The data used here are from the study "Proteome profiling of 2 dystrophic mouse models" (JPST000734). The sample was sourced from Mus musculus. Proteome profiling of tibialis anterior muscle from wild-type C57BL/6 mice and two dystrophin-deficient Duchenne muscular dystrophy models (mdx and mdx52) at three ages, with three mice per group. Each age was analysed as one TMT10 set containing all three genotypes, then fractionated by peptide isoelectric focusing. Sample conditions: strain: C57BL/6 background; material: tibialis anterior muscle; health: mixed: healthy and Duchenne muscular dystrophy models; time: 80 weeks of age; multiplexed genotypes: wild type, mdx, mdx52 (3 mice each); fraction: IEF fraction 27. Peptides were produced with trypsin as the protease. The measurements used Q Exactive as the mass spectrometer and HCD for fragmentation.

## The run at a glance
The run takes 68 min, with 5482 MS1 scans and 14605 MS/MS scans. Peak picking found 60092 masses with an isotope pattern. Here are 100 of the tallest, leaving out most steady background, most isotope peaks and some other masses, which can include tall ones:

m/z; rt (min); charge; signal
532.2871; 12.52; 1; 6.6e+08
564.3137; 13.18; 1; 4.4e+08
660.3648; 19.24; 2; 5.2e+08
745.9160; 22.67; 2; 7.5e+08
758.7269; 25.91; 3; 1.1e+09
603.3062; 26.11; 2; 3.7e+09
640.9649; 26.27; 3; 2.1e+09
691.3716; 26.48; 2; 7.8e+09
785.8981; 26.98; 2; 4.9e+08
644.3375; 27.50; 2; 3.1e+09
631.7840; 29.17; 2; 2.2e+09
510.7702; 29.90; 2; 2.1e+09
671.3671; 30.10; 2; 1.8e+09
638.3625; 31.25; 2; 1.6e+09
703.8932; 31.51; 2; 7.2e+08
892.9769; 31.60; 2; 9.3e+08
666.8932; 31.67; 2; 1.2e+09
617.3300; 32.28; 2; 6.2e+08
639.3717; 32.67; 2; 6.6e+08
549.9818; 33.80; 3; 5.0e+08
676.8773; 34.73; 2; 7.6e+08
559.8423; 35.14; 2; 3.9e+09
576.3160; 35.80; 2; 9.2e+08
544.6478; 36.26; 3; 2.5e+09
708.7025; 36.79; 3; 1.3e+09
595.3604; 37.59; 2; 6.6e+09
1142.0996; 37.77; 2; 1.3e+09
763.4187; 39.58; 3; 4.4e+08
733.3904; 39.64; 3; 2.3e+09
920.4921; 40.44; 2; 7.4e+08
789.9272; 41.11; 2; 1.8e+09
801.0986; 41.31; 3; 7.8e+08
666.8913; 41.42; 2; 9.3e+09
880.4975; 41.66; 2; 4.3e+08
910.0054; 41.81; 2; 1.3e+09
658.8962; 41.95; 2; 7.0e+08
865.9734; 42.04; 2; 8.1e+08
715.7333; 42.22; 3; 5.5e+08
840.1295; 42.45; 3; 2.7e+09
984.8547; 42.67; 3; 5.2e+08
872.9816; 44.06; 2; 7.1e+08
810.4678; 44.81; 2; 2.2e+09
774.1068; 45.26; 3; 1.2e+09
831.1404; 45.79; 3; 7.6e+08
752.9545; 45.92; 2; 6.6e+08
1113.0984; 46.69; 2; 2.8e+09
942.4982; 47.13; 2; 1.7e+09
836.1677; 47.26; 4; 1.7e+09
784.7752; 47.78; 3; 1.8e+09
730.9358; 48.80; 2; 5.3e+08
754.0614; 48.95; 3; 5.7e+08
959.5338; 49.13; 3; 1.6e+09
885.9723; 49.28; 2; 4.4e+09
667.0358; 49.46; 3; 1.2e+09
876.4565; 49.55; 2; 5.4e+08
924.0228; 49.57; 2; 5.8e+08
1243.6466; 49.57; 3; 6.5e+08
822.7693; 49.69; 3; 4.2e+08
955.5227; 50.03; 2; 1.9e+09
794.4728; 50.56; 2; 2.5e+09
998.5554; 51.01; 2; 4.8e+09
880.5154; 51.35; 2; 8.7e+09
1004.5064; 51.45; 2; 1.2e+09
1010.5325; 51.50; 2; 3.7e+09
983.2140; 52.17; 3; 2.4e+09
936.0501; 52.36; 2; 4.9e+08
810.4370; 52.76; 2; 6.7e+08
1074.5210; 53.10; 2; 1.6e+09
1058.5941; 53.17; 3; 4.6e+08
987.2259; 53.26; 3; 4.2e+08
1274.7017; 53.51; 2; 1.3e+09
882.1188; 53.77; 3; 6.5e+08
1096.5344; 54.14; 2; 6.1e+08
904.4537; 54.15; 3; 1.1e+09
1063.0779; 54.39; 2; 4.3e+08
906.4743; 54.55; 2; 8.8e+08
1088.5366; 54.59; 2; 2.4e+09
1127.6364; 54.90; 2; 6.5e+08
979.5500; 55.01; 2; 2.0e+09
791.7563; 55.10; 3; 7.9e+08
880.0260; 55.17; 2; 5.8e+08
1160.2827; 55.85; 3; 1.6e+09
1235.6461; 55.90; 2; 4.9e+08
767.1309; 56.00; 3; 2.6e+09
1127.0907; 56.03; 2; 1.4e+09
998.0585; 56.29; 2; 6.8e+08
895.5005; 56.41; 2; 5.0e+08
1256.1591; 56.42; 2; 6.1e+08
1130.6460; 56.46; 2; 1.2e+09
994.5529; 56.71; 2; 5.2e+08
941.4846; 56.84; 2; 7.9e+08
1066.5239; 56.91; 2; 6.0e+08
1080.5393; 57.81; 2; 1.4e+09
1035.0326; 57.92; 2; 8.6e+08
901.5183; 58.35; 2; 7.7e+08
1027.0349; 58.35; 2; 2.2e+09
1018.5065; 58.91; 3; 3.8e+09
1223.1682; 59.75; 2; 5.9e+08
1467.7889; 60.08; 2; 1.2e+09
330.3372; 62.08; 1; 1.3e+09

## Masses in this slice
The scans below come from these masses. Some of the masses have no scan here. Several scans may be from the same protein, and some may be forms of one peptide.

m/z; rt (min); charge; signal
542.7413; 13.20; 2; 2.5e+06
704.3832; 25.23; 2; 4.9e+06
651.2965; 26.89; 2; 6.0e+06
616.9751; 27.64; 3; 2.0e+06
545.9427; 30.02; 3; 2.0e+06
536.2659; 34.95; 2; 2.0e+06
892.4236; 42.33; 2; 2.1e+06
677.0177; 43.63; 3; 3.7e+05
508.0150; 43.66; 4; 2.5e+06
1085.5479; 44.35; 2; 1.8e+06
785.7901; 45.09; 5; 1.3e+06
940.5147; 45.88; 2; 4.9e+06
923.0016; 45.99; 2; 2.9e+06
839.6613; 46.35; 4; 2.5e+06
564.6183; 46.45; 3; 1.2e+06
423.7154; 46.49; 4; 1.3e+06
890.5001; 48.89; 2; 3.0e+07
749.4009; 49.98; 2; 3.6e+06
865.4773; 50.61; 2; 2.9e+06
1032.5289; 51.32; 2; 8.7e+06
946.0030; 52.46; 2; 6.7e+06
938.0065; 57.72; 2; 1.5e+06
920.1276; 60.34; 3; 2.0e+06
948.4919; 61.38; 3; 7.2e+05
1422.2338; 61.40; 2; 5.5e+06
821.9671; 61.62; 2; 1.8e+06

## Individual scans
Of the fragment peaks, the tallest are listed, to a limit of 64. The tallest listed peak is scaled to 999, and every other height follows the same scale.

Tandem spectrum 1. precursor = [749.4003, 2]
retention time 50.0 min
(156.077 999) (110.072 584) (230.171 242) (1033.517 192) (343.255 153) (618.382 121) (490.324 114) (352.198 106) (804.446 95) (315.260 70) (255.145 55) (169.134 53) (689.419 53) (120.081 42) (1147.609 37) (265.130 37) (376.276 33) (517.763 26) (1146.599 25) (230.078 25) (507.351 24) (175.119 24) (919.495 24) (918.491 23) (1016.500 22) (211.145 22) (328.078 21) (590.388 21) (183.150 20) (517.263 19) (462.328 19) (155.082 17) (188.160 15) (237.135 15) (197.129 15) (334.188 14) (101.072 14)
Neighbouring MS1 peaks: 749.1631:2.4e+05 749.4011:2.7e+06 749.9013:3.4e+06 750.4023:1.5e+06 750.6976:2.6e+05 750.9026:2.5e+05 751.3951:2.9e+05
Possible sequences:
* [TMT6plex]-LFQADNDLPVH: 99%
Peaks accounted for:
imm Q: 101.072
imm H: 110.072
imm F: 120.081
y1: 156.077
internal PV-28: 169.134
internal LP-28: 183.150
internal PV: 197.129
internal LP: 211.145
internal DN: 230.078
intact tag: 230.171
y2-18: 237.135
y2: 255.145
a1: 315.260
y3-18: 334.188
b1: 343.255
y3: 352.198
a2: 462.328
b2: 490.324
a3: 590.388
b3: 618.382
b4: 689.419
b5: 804.446
b6: 918.491
b6 iso1: 919.495
b7: 1033.517
b8: 1146.599

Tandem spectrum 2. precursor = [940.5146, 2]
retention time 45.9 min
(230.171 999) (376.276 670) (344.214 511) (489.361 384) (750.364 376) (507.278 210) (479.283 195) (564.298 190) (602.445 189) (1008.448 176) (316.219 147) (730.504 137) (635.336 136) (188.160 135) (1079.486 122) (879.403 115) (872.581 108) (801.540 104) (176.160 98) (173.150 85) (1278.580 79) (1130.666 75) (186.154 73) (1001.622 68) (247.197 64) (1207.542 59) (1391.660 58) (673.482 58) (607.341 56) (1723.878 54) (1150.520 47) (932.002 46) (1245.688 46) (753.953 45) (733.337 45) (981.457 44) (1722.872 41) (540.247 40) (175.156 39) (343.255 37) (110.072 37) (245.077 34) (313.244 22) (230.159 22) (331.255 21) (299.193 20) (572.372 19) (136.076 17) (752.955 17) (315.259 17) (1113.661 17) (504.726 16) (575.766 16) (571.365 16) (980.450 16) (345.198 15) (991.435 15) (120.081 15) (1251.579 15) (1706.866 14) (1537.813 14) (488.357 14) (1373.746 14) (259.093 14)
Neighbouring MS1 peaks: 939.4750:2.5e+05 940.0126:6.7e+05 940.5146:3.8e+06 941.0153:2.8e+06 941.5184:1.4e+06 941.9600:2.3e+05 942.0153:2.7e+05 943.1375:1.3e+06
Possible sequences:
* [TMT6plex]-NYGADEEAAGALLK[TMT6plex]: 99%
Peaks accounted for:
imm Y: 136.076
intact tag: 230.171
internal DE: 245.077
internal EE: 259.093
a1: 316.219
b1: 344.214
y1: 376.276
a2: 479.283
y2: 489.361
b2: 507.278
b3: 564.298
y3: 602.445
a4: 607.341
b4: 635.336
y4: 673.482
y5: 730.504
b5-17: 733.337
b5: 750.364
y6: 801.540
y7: 872.581
b6: 879.403
parent-17^2: 932.002
a7: 980.450
y8: 1001.622
b7: 1008.448
b8: 1079.486
y9: 1130.666
b9: 1150.520
b10: 1207.542
y10: 1245.688
b11: 1278.580
y12: 1373.746
b12: 1391.660

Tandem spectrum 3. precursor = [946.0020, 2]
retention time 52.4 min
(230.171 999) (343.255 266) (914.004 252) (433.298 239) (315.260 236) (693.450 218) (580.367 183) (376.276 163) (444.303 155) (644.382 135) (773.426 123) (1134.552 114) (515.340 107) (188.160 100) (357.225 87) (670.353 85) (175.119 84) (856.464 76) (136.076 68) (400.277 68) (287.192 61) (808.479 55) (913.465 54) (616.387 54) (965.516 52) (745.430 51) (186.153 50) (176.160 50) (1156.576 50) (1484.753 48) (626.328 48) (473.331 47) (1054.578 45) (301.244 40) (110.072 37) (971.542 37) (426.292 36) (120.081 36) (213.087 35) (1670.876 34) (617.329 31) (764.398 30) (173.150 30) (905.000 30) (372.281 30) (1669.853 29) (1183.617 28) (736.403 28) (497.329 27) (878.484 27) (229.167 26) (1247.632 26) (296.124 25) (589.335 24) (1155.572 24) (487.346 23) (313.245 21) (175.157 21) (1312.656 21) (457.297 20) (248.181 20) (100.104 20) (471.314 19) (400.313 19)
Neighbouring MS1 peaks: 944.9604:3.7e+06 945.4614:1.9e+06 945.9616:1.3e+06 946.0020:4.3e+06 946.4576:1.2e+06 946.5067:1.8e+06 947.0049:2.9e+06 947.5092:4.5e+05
Possible sequences:
* [TMT6plex]-ITAEEM[Oxidation]YDIFGK[TMT6plex]: 99%
Peaks accounted for:
imm F: 120.081
imm Y: 136.076
intact tag: 230.171
a1: 315.260
b1: 343.255
y1: 376.276
b2-18: 426.292
y2: 433.298
b2: 444.303
a3: 487.346
b3-18: 497.329
b3: 515.340
y3: 580.367
a4: 616.387
b4: 644.382
y4: 693.450
a5: 745.430
b5: 773.426
y5: 808.479
b6-64: 856.464
parent-64^2: 914.004
y6: 971.542
y7-64: 1054.578
b8-64: 1134.552
y8-64: 1183.617
b9-64: 1247.632
y9-64: 1312.656
y11-64: 1484.753

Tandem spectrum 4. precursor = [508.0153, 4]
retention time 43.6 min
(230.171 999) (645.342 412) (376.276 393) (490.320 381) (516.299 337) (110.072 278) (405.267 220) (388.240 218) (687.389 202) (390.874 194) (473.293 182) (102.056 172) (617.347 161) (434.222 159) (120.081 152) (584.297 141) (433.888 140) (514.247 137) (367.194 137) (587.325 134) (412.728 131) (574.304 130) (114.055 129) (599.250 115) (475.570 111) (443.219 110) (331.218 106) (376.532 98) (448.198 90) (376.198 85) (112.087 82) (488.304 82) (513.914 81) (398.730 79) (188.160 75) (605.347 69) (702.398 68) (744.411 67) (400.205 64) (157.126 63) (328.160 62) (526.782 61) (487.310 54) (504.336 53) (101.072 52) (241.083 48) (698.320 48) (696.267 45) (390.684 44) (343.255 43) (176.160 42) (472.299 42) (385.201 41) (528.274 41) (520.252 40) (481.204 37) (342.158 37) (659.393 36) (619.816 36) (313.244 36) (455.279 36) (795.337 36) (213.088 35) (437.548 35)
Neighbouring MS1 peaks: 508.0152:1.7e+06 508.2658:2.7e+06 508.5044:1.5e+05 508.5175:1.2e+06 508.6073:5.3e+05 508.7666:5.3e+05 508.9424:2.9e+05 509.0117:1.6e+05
Possible sequences:
* [TMT6plex]-TGQEVVFVAEPDNK[TMT6plex] with a calcium ion in place of two protons (+37.947 Da); the site is not settled: 90%
Peaks accounted for:
imm Q: 101.072
imm E: 102.056
imm F: 120.081
intact tag: 230.171
b1: 331.218
y1: 376.276
b2: 388.240
y2-17: 473.293
a3: 488.304
y2: 490.320
b3: 516.299
y7^2: 520.252
y3: 605.347
a4: 617.347
b4: 645.342
y4: 702.398
b5: 744.411

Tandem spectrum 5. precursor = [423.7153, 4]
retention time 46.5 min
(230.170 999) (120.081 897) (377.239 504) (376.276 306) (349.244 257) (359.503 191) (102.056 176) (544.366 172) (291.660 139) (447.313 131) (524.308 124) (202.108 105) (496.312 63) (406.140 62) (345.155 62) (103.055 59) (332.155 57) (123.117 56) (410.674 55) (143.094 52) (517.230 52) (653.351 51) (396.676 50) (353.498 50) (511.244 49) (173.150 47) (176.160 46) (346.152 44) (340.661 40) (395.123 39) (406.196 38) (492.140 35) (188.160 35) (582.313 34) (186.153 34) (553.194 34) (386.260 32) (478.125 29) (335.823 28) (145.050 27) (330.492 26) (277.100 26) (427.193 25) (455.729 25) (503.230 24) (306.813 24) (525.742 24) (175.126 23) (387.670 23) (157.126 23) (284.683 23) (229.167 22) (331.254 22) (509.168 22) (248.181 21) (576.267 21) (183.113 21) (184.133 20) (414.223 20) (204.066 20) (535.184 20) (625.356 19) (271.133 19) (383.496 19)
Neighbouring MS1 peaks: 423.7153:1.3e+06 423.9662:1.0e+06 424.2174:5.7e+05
Possible sequences:
* [TMT6plex]-FFEEVNDPAK[TMT6plex] with a calcium ion in place of two protons (+37.947 Da); the site is not settled: 90%
Peaks accounted for:
imm E: 102.056
imm F: 120.081
intact tag: 230.170
y4-17^2: 340.661
a1: 349.244
y1: 376.276
b1: 377.239
y5^2: 406.196
y2: 447.313
y6^2: 455.729
a2: 496.312
y7-18^2: 511.244
b2: 524.308
y3: 544.366
a3: 625.356
b3: 653.351

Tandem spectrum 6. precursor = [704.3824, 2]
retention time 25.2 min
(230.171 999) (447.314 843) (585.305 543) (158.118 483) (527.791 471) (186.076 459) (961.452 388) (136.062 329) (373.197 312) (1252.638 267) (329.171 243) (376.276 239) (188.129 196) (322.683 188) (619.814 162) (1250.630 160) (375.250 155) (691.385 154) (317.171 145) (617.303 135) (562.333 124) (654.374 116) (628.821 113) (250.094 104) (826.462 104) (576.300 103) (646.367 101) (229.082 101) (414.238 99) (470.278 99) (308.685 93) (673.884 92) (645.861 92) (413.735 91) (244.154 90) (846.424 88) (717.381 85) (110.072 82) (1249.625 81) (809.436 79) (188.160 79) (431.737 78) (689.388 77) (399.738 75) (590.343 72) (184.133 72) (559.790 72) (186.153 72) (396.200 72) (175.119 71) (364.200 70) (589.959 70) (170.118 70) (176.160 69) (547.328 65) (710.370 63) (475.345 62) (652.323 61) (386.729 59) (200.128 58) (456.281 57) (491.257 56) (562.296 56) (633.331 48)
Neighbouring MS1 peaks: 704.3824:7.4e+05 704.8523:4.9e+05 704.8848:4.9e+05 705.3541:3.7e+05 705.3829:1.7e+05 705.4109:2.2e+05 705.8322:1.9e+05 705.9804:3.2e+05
Possible sequences:
* [TMT6plex]-QMK[Succinyl]EDAK[TMT6plex]: 85%
Peaks accounted for:
intact tag: 230.171
y1: 376.276
y2: 447.314
a3: 689.388
y4: 691.385
b3: 717.381
b4: 846.424
b5: 961.452

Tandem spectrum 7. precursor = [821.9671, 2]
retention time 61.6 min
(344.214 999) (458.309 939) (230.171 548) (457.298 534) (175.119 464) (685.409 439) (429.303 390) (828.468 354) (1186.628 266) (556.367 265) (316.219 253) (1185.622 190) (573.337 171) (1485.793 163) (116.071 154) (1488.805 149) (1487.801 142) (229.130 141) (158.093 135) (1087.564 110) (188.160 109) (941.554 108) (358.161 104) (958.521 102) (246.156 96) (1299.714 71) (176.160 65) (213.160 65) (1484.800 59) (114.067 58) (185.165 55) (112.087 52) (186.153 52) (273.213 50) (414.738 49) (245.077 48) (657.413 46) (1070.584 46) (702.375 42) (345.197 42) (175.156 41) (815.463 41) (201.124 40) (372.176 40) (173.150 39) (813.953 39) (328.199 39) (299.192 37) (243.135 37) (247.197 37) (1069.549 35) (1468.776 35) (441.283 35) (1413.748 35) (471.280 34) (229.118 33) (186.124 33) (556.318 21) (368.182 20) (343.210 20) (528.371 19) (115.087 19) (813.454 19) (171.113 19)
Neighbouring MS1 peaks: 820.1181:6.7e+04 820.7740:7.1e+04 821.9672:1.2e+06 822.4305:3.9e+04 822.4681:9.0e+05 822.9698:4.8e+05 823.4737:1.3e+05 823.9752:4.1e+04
Possible sequences:
* [TMT6plex]-NIVEE[Methyl]IEDLVAR: 90%
Peaks accounted for:
imm R-17: 112.087
y1-17: 158.093
internal VA: 171.113
y1: 175.119
internal IV-28: 185.165
internal VE-28: 201.124
internal IV: 213.160
internal VE: 229.118
y2-17: 229.130
intact tag: 230.171
internal IE: 243.135
internal ED: 245.077
y2: 246.156
a1: 316.219
y3-17: 328.199
b1: 344.214
internal IED: 358.161
internal VEE[Methyl]: 372.176
a2: 429.303
y4-17: 441.283
b2: 457.298
y4: 458.309
a3: 528.371
b3: 556.367
y5: 573.337
a4: 657.413
b4: 685.409
y6: 702.375
parent-17^2: 813.454
y7: 815.463
b5: 828.468
b6: 941.554
y8: 958.521
y9-18: 1069.549
y9: 1087.564
b8: 1185.622
y10: 1186.628
y11: 1299.714

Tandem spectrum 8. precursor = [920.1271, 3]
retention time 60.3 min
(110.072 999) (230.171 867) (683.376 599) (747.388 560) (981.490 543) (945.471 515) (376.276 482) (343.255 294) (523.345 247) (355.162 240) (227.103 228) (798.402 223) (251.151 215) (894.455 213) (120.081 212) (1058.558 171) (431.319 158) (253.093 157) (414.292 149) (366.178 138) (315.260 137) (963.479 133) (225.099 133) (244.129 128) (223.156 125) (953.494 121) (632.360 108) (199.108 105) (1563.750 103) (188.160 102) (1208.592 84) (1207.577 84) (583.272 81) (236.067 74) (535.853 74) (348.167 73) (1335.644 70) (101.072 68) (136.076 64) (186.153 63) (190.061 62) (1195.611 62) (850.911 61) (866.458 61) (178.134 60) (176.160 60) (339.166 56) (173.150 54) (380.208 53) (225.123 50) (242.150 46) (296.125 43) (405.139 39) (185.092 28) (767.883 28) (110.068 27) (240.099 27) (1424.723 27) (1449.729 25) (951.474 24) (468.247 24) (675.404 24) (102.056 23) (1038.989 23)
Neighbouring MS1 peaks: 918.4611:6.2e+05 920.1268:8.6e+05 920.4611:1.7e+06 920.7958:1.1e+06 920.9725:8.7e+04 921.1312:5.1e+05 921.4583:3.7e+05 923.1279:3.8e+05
Possible sequences:
* [TMT6plex]-LAW[Dioxidation]DFSPEQLDHLFDC[Carbamidomethyl]FK[TMT6plex]: 90%
Peaks accounted for:
imm Q: 101.072
imm E: 102.056
imm H: 110.072
imm F: 120.081
internal SP: 185.092
internal PE-28: 199.108
internal HL-28: 223.156
internal DH-28: 225.099
internal PE: 227.103
intact tag: 230.171
internal QL: 242.150
internal HL: 251.151
internal DH: 253.093
a1: 315.260
b1: 343.255
internal PEQ: 355.162
internal LDH: 366.178
y1: 376.276
internal AW[Dioxidation]D: 405.139
b2: 414.292
internal PEQL: 468.247
y2: 523.345
internal PEQLD: 583.272
b3: 632.360
y3: 683.376
b4: 747.388
y10-17^2: 767.883
y4: 798.402
b12^2: 850.911
a5: 866.458
b5: 894.455
y5: 945.471
a6: 953.494
b6-18: 963.479
b6: 981.490
y6: 1058.558
y7: 1195.611
b8: 1207.577
b9: 1335.644
b11: 1563.750

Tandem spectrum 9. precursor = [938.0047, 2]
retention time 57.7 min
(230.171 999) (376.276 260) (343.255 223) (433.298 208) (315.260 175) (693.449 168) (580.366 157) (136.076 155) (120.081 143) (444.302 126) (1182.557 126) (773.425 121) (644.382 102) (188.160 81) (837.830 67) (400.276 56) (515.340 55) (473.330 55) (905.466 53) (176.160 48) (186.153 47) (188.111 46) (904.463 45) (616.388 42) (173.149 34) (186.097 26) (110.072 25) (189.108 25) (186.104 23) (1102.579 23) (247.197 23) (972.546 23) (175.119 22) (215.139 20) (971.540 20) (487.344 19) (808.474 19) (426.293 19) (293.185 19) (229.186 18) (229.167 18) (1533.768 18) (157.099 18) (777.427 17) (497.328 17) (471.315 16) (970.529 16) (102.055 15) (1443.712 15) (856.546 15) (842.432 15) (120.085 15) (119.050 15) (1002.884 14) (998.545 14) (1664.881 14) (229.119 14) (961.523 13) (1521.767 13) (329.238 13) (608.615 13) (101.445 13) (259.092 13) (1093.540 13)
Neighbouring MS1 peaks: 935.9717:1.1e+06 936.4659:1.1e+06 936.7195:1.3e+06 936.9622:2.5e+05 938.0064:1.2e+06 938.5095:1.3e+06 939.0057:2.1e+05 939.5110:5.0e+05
Against scan 3, this peptide measures about 15.99 Da lighter. Recurring here: scan 3's b4, b5, y1, y2, y3, y4, y5 and y6.
Possible sequences:
* [TMT6plex]-ITAEEMYDIFGK[TMT6plex]: 99%
Peaks accounted for:
imm E: 102.055
imm F: 120.081
imm Y: 136.076
internal DI: 229.119
intact tag: 230.171
internal EE: 259.092
a1: 315.260
b1: 343.255
y1: 376.276
b2-18: 426.293
y2: 433.298
b2: 444.302
a3: 487.344
b3-18: 497.328
b3: 515.340
y3: 580.366
a4: 616.388
b4: 644.382
y4: 693.449
b5: 773.425
y5: 808.474
b6: 904.463
y6: 971.540
y6 iso1: 972.546
y7: 1102.579
b8: 1182.557

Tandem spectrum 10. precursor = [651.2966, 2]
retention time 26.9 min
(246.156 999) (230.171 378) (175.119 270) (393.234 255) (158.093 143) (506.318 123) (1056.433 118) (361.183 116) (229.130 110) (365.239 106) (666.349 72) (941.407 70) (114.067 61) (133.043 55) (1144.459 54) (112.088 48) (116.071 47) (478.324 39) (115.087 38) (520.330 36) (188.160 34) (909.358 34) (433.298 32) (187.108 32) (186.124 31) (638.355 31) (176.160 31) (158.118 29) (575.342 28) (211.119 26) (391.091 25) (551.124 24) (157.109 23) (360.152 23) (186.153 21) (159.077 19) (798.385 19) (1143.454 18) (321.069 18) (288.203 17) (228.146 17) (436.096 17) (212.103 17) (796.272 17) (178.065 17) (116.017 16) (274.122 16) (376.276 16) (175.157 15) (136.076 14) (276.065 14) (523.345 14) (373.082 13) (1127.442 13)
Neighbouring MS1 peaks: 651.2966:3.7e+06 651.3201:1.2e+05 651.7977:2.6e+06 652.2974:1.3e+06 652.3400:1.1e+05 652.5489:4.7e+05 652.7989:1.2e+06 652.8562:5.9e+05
Possible sequences:
* [TMT6plex]-YLC[Carbamidomethyl]C[Carbamidomethyl]DDAR: 99%
Peaks accounted for:
imm R-17: 112.088
imm C(cam): 133.043
imm Y: 136.076
y1-18: 157.109
y1-17: 158.093
y1: 175.119
y2-18: 228.146
y2-17: 229.130
intact tag: 230.171
y2: 246.156
internal LC[Carbamidomethyl]: 274.122
internal C[Carbamidomethyl]D: 276.065
internal C[Carbamidomethyl]C[Carbamidomethyl]: 321.069
y3: 361.183
a1: 365.239
internal C[Carbamidomethyl]DD: 391.091
b1: 393.234
internal C[Carbamidomethyl]C[Carbamidomethyl]D: 436.096
a2: 478.324
b2: 506.318
internal C[Carbamidomethyl]C[Carbamidomethyl]DD: 551.124
a3: 638.355
b3: 666.349
y6: 796.272
y7: 909.358
b5: 941.407
b6: 1056.433

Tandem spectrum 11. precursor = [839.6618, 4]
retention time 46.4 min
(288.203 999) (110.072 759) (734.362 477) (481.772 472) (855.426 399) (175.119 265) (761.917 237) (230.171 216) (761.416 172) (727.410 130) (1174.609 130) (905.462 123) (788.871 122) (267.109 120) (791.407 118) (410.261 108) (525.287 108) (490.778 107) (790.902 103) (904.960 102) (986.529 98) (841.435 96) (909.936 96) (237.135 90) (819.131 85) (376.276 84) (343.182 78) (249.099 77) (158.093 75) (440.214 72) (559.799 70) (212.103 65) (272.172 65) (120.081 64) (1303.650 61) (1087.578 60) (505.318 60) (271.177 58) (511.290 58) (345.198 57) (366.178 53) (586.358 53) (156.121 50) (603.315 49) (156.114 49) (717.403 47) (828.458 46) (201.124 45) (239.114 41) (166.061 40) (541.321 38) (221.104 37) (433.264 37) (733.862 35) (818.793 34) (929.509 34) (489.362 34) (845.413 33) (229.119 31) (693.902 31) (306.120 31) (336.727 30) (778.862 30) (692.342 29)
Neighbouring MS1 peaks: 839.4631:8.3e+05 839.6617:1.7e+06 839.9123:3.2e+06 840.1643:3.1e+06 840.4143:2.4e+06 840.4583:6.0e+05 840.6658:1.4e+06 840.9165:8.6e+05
Possible sequences: no confident match

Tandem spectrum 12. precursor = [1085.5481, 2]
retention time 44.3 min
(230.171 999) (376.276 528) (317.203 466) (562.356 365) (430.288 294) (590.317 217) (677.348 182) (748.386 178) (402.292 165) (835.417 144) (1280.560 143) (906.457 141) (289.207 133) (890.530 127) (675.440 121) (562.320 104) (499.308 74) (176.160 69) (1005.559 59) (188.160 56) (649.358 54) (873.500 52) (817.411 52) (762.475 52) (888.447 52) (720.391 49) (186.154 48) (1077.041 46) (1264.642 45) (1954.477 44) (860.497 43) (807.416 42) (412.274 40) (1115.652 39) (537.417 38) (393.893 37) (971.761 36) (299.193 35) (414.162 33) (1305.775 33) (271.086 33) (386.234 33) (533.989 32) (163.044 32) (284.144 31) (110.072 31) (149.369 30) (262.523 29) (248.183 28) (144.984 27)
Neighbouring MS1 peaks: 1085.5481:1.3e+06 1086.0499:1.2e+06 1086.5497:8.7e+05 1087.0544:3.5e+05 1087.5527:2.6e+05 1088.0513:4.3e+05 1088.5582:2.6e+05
Possible sequences:
* [TMT6plex]-SLC[Carbamidomethyl]SASAGSDDQSLWK[TMT6plex]: 99%
Peaks accounted for:
intact tag: 230.171
a1: 289.207
b1: 317.203
y1: 376.276
a2: 402.292
b2-18: 412.274
b2: 430.288
a3: 562.320
y2: 562.356
b3: 590.317
a4: 649.358
y3: 675.440
b4: 677.348
a5: 720.391
b5: 748.386
y4: 762.475
b6-18: 817.411
b6: 835.417
y5-17: 873.500
b7-18: 888.447
y5: 890.530
b7: 906.457
y6: 1005.559
parent-17^2: 1077.041
y9: 1264.642
b11: 1280.560

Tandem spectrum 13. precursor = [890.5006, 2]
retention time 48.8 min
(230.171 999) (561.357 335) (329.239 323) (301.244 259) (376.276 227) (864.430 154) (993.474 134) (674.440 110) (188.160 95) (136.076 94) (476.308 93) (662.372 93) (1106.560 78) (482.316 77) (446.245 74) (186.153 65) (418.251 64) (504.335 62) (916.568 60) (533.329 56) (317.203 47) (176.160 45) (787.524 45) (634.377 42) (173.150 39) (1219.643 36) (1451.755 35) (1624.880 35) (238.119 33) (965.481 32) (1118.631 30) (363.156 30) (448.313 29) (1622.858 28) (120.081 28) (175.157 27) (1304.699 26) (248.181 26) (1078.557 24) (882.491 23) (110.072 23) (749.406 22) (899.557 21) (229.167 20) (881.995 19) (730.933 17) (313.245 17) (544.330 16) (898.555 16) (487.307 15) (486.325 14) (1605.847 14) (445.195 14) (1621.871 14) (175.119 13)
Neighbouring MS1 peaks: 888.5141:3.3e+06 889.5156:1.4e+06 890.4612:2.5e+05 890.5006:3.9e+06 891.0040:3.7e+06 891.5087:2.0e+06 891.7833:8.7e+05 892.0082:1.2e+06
Possible sequences:
* [TMT6plex]-VFGESDELIGQK[TMT6plex]: 99%
Peaks accounted for:
imm F: 120.081
intact tag: 230.171
a1: 301.244
b1: 329.239
y1: 376.276
internal SDEL: 445.195
a2: 448.313
b2: 476.308
y2-18: 486.325
y2-17: 487.307
y2: 504.335
b3: 533.329
y3-17: 544.330
y3: 561.357
a4: 634.377
b4: 662.372
y4: 674.440
b5: 749.406
y5: 787.524
b6: 864.430
y6-18: 898.555
y6: 916.568
a7: 965.481
b7: 993.474
a8: 1078.557
b8: 1106.560
y8: 1118.631
b9: 1219.643
y10: 1304.699
y11: 1451.755

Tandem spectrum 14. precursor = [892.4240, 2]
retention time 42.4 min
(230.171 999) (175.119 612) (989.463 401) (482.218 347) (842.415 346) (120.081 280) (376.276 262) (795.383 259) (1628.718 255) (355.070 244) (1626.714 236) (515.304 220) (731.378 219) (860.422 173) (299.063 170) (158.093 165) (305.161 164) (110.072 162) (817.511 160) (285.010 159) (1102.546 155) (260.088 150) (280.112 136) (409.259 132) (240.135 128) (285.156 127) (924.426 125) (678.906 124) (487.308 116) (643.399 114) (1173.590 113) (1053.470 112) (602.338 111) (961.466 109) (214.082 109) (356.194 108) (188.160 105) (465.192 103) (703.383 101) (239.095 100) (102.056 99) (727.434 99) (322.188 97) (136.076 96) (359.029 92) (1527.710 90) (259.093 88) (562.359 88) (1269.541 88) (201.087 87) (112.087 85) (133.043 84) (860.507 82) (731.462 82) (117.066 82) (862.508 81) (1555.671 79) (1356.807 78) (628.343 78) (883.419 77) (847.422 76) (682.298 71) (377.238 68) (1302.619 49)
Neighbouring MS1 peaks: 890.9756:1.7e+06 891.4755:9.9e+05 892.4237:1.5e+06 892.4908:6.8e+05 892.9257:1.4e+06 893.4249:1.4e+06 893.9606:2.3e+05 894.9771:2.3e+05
Possible sequences:
* [TMT6plex]-GK[Succinyl]SEEELAEC[Carbamidomethyl]FR: 90%
Peaks accounted for:
imm E: 102.056
imm R-17: 112.087
imm F: 120.081
imm C(cam): 133.043
y1-17: 158.093
y1: 175.119
internal AE: 201.087
intact tag: 230.171
internal EE: 259.093
y2-17: 305.161
y2: 322.188
y3-17: 465.192
y3: 482.218
a2: 487.308
b2: 515.304
b3: 602.338
y5: 682.298
a4: 703.383
b4: 731.378
y6: 795.383
b5-18: 842.415
b5: 860.422
parent-18^2: 883.419
y7: 924.426
a6: 961.466
b6: 989.463
y8: 1053.470
b7: 1102.546
b8: 1173.590
y10: 1269.541
b9: 1302.619

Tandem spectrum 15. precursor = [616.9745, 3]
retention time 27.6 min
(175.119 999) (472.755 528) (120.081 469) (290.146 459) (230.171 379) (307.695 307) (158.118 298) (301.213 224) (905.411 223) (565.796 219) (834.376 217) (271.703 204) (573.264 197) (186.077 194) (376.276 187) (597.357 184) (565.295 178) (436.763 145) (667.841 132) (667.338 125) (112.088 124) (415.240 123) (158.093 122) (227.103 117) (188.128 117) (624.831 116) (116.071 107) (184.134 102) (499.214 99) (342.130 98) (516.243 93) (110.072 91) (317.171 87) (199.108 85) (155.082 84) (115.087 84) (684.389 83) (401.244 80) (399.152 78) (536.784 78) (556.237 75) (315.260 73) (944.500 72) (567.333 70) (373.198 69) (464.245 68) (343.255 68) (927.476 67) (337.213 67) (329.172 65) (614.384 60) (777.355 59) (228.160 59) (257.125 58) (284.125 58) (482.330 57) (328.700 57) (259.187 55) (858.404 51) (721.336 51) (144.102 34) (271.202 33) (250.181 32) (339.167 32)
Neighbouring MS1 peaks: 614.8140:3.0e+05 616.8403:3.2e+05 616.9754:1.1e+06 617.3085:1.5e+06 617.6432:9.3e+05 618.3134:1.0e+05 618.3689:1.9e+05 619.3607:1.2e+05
Possible sequences:
* [TMT6plex]-LRDSQDAGGFGPEDR: 99%
Peaks accounted for:
imm R-17: 112.088
imm F: 120.081
internal GP: 155.082
y1-17: 158.093
y1: 175.119
internal PE-28: 199.108
internal PE: 227.103
intact tag: 230.171
b2^2: 250.181
internal GPE: 284.125
y2: 290.146
b3^2: 307.695
a1: 315.260
internal PED: 342.130
b1: 343.255
internal GPED: 399.152
b5^2: 415.240
b6-17^2: 464.245
b6^2: 472.755
b2-17: 482.330
y4-17: 499.214
y4: 516.243
b8^2: 536.784
y5-17: 556.237
b9^2: 565.295
b9^2 iso1: 565.796
y5: 573.264
b3-17: 597.357
b3: 614.384
b11^2: 667.338
b11^2 iso1: 667.841
b4-17: 684.389
y7: 777.355
y8: 834.376
y9: 905.411
b6-17: 927.476
b6: 944.500

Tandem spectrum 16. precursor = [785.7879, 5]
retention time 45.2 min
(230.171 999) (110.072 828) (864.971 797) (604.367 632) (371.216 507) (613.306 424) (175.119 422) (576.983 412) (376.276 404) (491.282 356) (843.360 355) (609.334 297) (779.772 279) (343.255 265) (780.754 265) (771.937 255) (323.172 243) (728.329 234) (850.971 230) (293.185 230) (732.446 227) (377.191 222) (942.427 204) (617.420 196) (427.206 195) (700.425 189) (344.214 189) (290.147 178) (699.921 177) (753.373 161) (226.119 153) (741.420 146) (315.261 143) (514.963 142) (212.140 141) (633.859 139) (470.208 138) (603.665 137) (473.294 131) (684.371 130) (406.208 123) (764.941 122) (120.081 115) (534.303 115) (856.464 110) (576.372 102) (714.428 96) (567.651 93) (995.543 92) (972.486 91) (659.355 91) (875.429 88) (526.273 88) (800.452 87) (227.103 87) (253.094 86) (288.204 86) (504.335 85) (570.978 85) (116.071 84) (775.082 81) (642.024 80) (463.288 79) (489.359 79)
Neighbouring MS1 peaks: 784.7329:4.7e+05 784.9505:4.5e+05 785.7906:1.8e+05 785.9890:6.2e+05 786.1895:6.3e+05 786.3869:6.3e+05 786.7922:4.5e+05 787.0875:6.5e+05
Possible sequences:
* [TMT6plex]-NFLHLTDK[TMT6plex]DGEPPQM[Oxidation]LLEDSNNVDDSVHDR: 99%
Peaks accounted for:
imm H: 110.072
imm F: 120.081
y1: 175.119
internal PQ: 226.119
internal EP: 227.103
intact tag: 230.171
internal HD: 253.094
y2: 290.147
internal PPQ: 323.172
b1: 344.214
b4^2: 371.216
y3: 427.206
a2: 463.288
internal PPQM[Oxidation]: 470.208
internal DK[TMT6plex]: 473.294
b2: 491.282
b9^3: 514.963
y4: 526.273
a3: 576.372
b11^3: 576.983
b3: 604.367
b12^3: 609.334
y5: 613.306
internal K[TMT6plex]DGE: 659.355
b14^3: 684.371
b8^2: 714.428
y6: 728.329
b4: 741.420
b9^2: 771.937
b10^2: 800.452
y7: 843.360
b11-17^2: 856.464
b11^2: 864.971
y8: 942.427

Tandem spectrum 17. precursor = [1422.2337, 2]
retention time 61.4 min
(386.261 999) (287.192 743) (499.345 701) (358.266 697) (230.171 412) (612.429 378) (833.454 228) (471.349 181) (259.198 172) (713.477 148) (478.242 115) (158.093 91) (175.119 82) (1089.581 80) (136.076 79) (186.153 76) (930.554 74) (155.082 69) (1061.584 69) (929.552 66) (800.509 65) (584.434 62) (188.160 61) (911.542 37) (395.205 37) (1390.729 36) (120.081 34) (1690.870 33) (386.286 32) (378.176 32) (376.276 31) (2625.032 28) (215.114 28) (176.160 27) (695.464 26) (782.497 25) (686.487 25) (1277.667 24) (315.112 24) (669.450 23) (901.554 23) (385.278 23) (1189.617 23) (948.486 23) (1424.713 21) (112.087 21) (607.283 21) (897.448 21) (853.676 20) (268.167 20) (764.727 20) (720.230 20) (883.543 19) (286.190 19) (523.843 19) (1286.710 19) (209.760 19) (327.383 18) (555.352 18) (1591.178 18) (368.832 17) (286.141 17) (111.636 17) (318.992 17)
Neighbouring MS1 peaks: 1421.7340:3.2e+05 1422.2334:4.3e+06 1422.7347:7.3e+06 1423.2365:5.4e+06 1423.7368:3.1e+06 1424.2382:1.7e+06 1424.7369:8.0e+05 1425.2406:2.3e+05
Possible sequences:
* [TMT6plex]-GVILTSEC[Carbamidomethyl]PGIFSAGLDLLEM[Oxidation]YGR: 90%
Peaks accounted for:
imm R-17: 112.087
imm F: 120.081
imm Y: 136.076
internal PG: 155.082
y1-17: 158.093
y1: 175.119
y2-17: 215.114
intact tag: 230.171
a1: 259.198
internal PGI: 268.167
internal GLD: 286.141
b1: 287.192
internal C[Carbamidomethyl]PG: 315.112
a2: 358.266
y3-17: 378.176
b2: 386.261
y3: 395.205
a3: 471.349
y4-64: 478.242
b3: 499.345
a4: 584.434
y5-64: 607.283
b4: 612.429
b5-18: 695.464
b5: 713.477
b6-18: 782.497
b6: 800.509
y7-64: 833.454
y7: 897.448
a7: 901.554
b7-18: 911.542
b7: 929.552
b7 iso1: 930.554
y8-64: 948.486
a8: 1061.584
b8: 1089.581
y11-64: 1189.617

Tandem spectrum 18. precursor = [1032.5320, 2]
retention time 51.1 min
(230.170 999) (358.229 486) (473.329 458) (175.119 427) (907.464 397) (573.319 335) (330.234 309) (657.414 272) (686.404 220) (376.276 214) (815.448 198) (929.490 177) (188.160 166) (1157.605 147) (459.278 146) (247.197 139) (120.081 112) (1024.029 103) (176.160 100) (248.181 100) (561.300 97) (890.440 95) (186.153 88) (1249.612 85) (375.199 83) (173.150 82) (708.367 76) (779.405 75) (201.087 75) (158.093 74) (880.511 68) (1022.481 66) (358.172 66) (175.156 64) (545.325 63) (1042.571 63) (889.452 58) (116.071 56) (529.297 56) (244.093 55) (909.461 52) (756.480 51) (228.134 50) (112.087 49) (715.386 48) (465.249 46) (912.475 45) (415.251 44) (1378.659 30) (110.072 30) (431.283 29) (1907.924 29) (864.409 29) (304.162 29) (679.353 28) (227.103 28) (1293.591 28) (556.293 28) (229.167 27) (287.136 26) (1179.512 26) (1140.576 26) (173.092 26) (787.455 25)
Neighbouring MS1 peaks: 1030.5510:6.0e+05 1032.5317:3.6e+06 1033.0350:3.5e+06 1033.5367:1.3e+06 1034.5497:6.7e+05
Possible sequences:
* [TMT6plex]-QTNLENLDQAFSVAER: 99%
Peaks accounted for:
imm R-17: 112.087
imm F: 120.081
y1-17: 158.093
internal AE-28: 173.092
y1: 175.119
internal AE: 201.087
internal NL: 228.134
intact tag: 230.170
internal EN: 244.093
y2-17: 287.136
y2: 304.162
a1: 330.234
y3-17: 358.172
b1: 358.229
y3: 375.199
a2: 431.283
b2: 459.278
a3: 545.325
b3-17: 556.293
y5: 561.300
b3: 573.319
b4: 686.404
y6: 708.367
y7: 779.405
a5: 787.455
b5: 815.448
y8-18: 889.452
y8-17: 890.440
y8: 907.464
b6: 929.490
b7: 1042.571
b8-17: 1140.576
b8: 1157.605
y11: 1249.612
y12: 1378.659

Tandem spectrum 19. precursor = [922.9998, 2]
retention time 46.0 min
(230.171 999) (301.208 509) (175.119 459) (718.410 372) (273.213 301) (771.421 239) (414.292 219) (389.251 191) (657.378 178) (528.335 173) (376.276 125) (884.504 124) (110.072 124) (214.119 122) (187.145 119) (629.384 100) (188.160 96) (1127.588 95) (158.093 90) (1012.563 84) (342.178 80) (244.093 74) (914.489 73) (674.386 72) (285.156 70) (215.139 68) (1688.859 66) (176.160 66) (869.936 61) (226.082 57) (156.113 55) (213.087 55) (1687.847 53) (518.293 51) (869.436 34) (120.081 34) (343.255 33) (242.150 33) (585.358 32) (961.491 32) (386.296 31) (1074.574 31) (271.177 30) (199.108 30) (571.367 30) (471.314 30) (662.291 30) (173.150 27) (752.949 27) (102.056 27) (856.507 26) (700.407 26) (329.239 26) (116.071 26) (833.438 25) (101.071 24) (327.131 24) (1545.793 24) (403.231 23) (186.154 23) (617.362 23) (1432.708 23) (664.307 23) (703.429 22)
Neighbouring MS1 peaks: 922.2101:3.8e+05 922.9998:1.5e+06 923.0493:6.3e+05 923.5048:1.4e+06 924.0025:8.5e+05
Possible sequences:
* [TMT6plex]-ALNENLQDTVETIR: 99%
Peaks accounted for:
imm Q: 101.071
imm E: 102.056
y1-17: 158.093
y1: 175.119
internal TI-28: 187.145
internal TI: 215.139
internal NE-18: 226.082
intact tag: 230.171
internal LQ: 242.150
internal NE: 244.093
y2-17: 271.177
a1: 273.213
b1: 301.208
a2: 386.296
y3: 389.251
b2: 414.292
y4: 518.293
b3: 528.335
y5: 617.362
a4: 629.384
b4: 657.378
y6: 718.410
b5: 771.421
y7: 833.438
a6: 856.507
b6: 884.504
parent-17^2: 914.489
y8: 961.491
b7: 1012.563
y9: 1074.574
b8: 1127.588

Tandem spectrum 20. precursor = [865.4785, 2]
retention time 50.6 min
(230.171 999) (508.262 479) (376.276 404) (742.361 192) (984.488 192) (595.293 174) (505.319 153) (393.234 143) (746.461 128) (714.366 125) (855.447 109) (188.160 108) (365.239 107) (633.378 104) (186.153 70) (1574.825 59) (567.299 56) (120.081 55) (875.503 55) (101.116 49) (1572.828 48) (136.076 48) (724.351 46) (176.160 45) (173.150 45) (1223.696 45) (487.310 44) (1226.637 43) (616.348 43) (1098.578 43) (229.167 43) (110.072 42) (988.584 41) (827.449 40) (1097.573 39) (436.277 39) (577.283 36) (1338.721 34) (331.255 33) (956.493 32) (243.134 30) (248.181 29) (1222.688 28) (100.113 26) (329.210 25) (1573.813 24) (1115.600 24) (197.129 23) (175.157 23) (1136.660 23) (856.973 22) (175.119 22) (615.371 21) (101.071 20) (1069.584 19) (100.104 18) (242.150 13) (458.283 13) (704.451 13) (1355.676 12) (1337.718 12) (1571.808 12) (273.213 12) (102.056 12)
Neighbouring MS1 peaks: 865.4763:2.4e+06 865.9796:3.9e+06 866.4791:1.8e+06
Possible sequences:
* [TMT6plex]-YDSFIELQEK[TMT6plex]: 99%
Peaks accounted for:
imm Q: 101.071
imm E: 102.056
imm F: 120.081
imm Y: 136.076
intact tag: 230.171
internal LQ: 242.150
internal IE: 243.134
a1: 365.239
y1: 376.276
b1: 393.234
y2-18: 487.310
y2: 505.319
b2: 508.262
a3: 567.299
b3-18: 577.283
b3: 595.293
y3-18: 615.371
y3-17: 616.348
y3: 633.378
a4: 714.366
b4-18: 724.351
b4: 742.361
y4: 746.461
a5: 827.449
b5: 855.447
y5: 875.503
a6: 956.493
b6: 984.488
y6: 988.584
a7: 1069.584
b7: 1097.573
b7 iso1: 1098.578
y8: 1222.688
y9: 1337.718

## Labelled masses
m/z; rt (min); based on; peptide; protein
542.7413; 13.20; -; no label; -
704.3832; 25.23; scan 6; [TMT6plex]-QMK[Succinyl]EDAK[TMT6plex]; Tnnc2
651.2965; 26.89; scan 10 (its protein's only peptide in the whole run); [TMT6plex]-YLC[Carbamidomethyl]C[Carbamidomethyl]DDAR; Apbb1ip (rests on one peptide)
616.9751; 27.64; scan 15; [TMT6plex]-LRDSQDAGGFGPEDR; Plec
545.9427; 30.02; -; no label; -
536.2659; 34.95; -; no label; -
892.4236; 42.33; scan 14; [TMT6plex]-GK[Succinyl]SEEELAEC[Carbamidomethyl]FR; Tnnc2
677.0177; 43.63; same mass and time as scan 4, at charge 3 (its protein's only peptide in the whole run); [TMT6plex]-TGQEVVFVAEPDNK[TMT6plex] plus a calcium ion in place of two protons (+37.947 Da), site not determined; Rpn2 (rests on one peptide)
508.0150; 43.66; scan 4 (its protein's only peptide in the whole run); [TMT6plex]-TGQEVVFVAEPDNK[TMT6plex] plus a calcium ion in place of two protons (+37.947 Da), site not determined; Rpn2 (rests on one peptide)
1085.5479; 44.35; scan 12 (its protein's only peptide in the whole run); [TMT6plex]-SLC[Carbamidomethyl]SASAGSDDQSLWK[TMT6plex]; Stim1 (rests on one peptide)
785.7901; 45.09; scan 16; [TMT6plex]-NFLHLTDK[TMT6plex]DGEPPQM[Oxidation]LLEDSNNVDDSVHDR; Usp47
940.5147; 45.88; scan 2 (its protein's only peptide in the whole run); [TMT6plex]-NYGADEEAAGALLK[TMT6plex]; Spta1 (rests on one peptide)
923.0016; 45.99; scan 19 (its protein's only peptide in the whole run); [TMT6plex]-ALNENLQDTVETIR; Parp4 (rests on one peptide)
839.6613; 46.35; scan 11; no label; -
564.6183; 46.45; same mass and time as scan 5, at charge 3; [TMT6plex]-FFEEVNDPAK[TMT6plex] and a calcium ion in place of two protons (+37.947 Da), position not fixed by the fragments; Acadvl
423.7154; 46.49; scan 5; [TMT6plex]-FFEEVNDPAK[TMT6plex] plus a calcium ion in place of two protons (+37.947 Da), site not determined; Acadvl
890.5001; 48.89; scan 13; [TMT6plex]-VFGESDELIGQK[TMT6plex]; Tpi1
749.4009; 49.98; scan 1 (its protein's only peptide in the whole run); [TMT6plex]-LFQADNDLPVH; Cox7a1 (rests on one peptide)
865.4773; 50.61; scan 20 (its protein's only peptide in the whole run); [TMT6plex]-YDSFIELQEK[TMT6plex]; Farsb (rests on one peptide)
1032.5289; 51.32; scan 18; [TMT6plex]-QTNLENLDQAFSVAER; Plec
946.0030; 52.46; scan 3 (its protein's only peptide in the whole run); [TMT6plex]-ITAEEM[Oxidation]YDIFGK[TMT6plex]; Sf3b6 (rests on one peptide)
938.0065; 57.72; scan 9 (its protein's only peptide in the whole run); [TMT6plex]-ITAEEMYDIFGK[TMT6plex]; Sf3b6 (rests on one peptide)
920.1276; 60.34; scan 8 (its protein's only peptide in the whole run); [TMT6plex]-LAW[Dioxidation]DFSPEQLDHLFDC[Carbamidomethyl]FK[TMT6plex]; Usp9x (rests on one peptide)
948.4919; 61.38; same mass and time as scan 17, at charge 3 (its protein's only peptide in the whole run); [TMT6plex]-GVILTSEC[Carbamidomethyl]PGIFSAGLDLLEM[Oxidation]YGR; Eci1 (rests on one peptide)
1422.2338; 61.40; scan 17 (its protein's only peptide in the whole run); [TMT6plex]-GVILTSEC[Carbamidomethyl]PGIFSAGLDLLEM[Oxidation]YGR; Eci1 (rests on one peptide)
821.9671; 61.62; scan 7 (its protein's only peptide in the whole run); [TMT6plex]-NIVEE[Methyl]IEDLVAR; Rpn2 (rests on one peptide)

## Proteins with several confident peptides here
- Scans 4 and 7: 2 peptides of Dolichyl-diphosphooligosaccharide--protein glycosyltransferase subunit 2 (Rpn2, Q9DBG6). These scans cover residues 179-190 and 443-456 of its 631 residues.
- Scans 6 and 14: 2 peptides of Troponin C, skeletal muscle (Tnnc2, P20801). These scans cover residues 83-101 of its 160 residues.
- Scans 15 and 18: 2 peptides of Plectin (Plec, Q9QXS1). These scans cover residues 361-376 and 1082-1096 of its 4691 residues.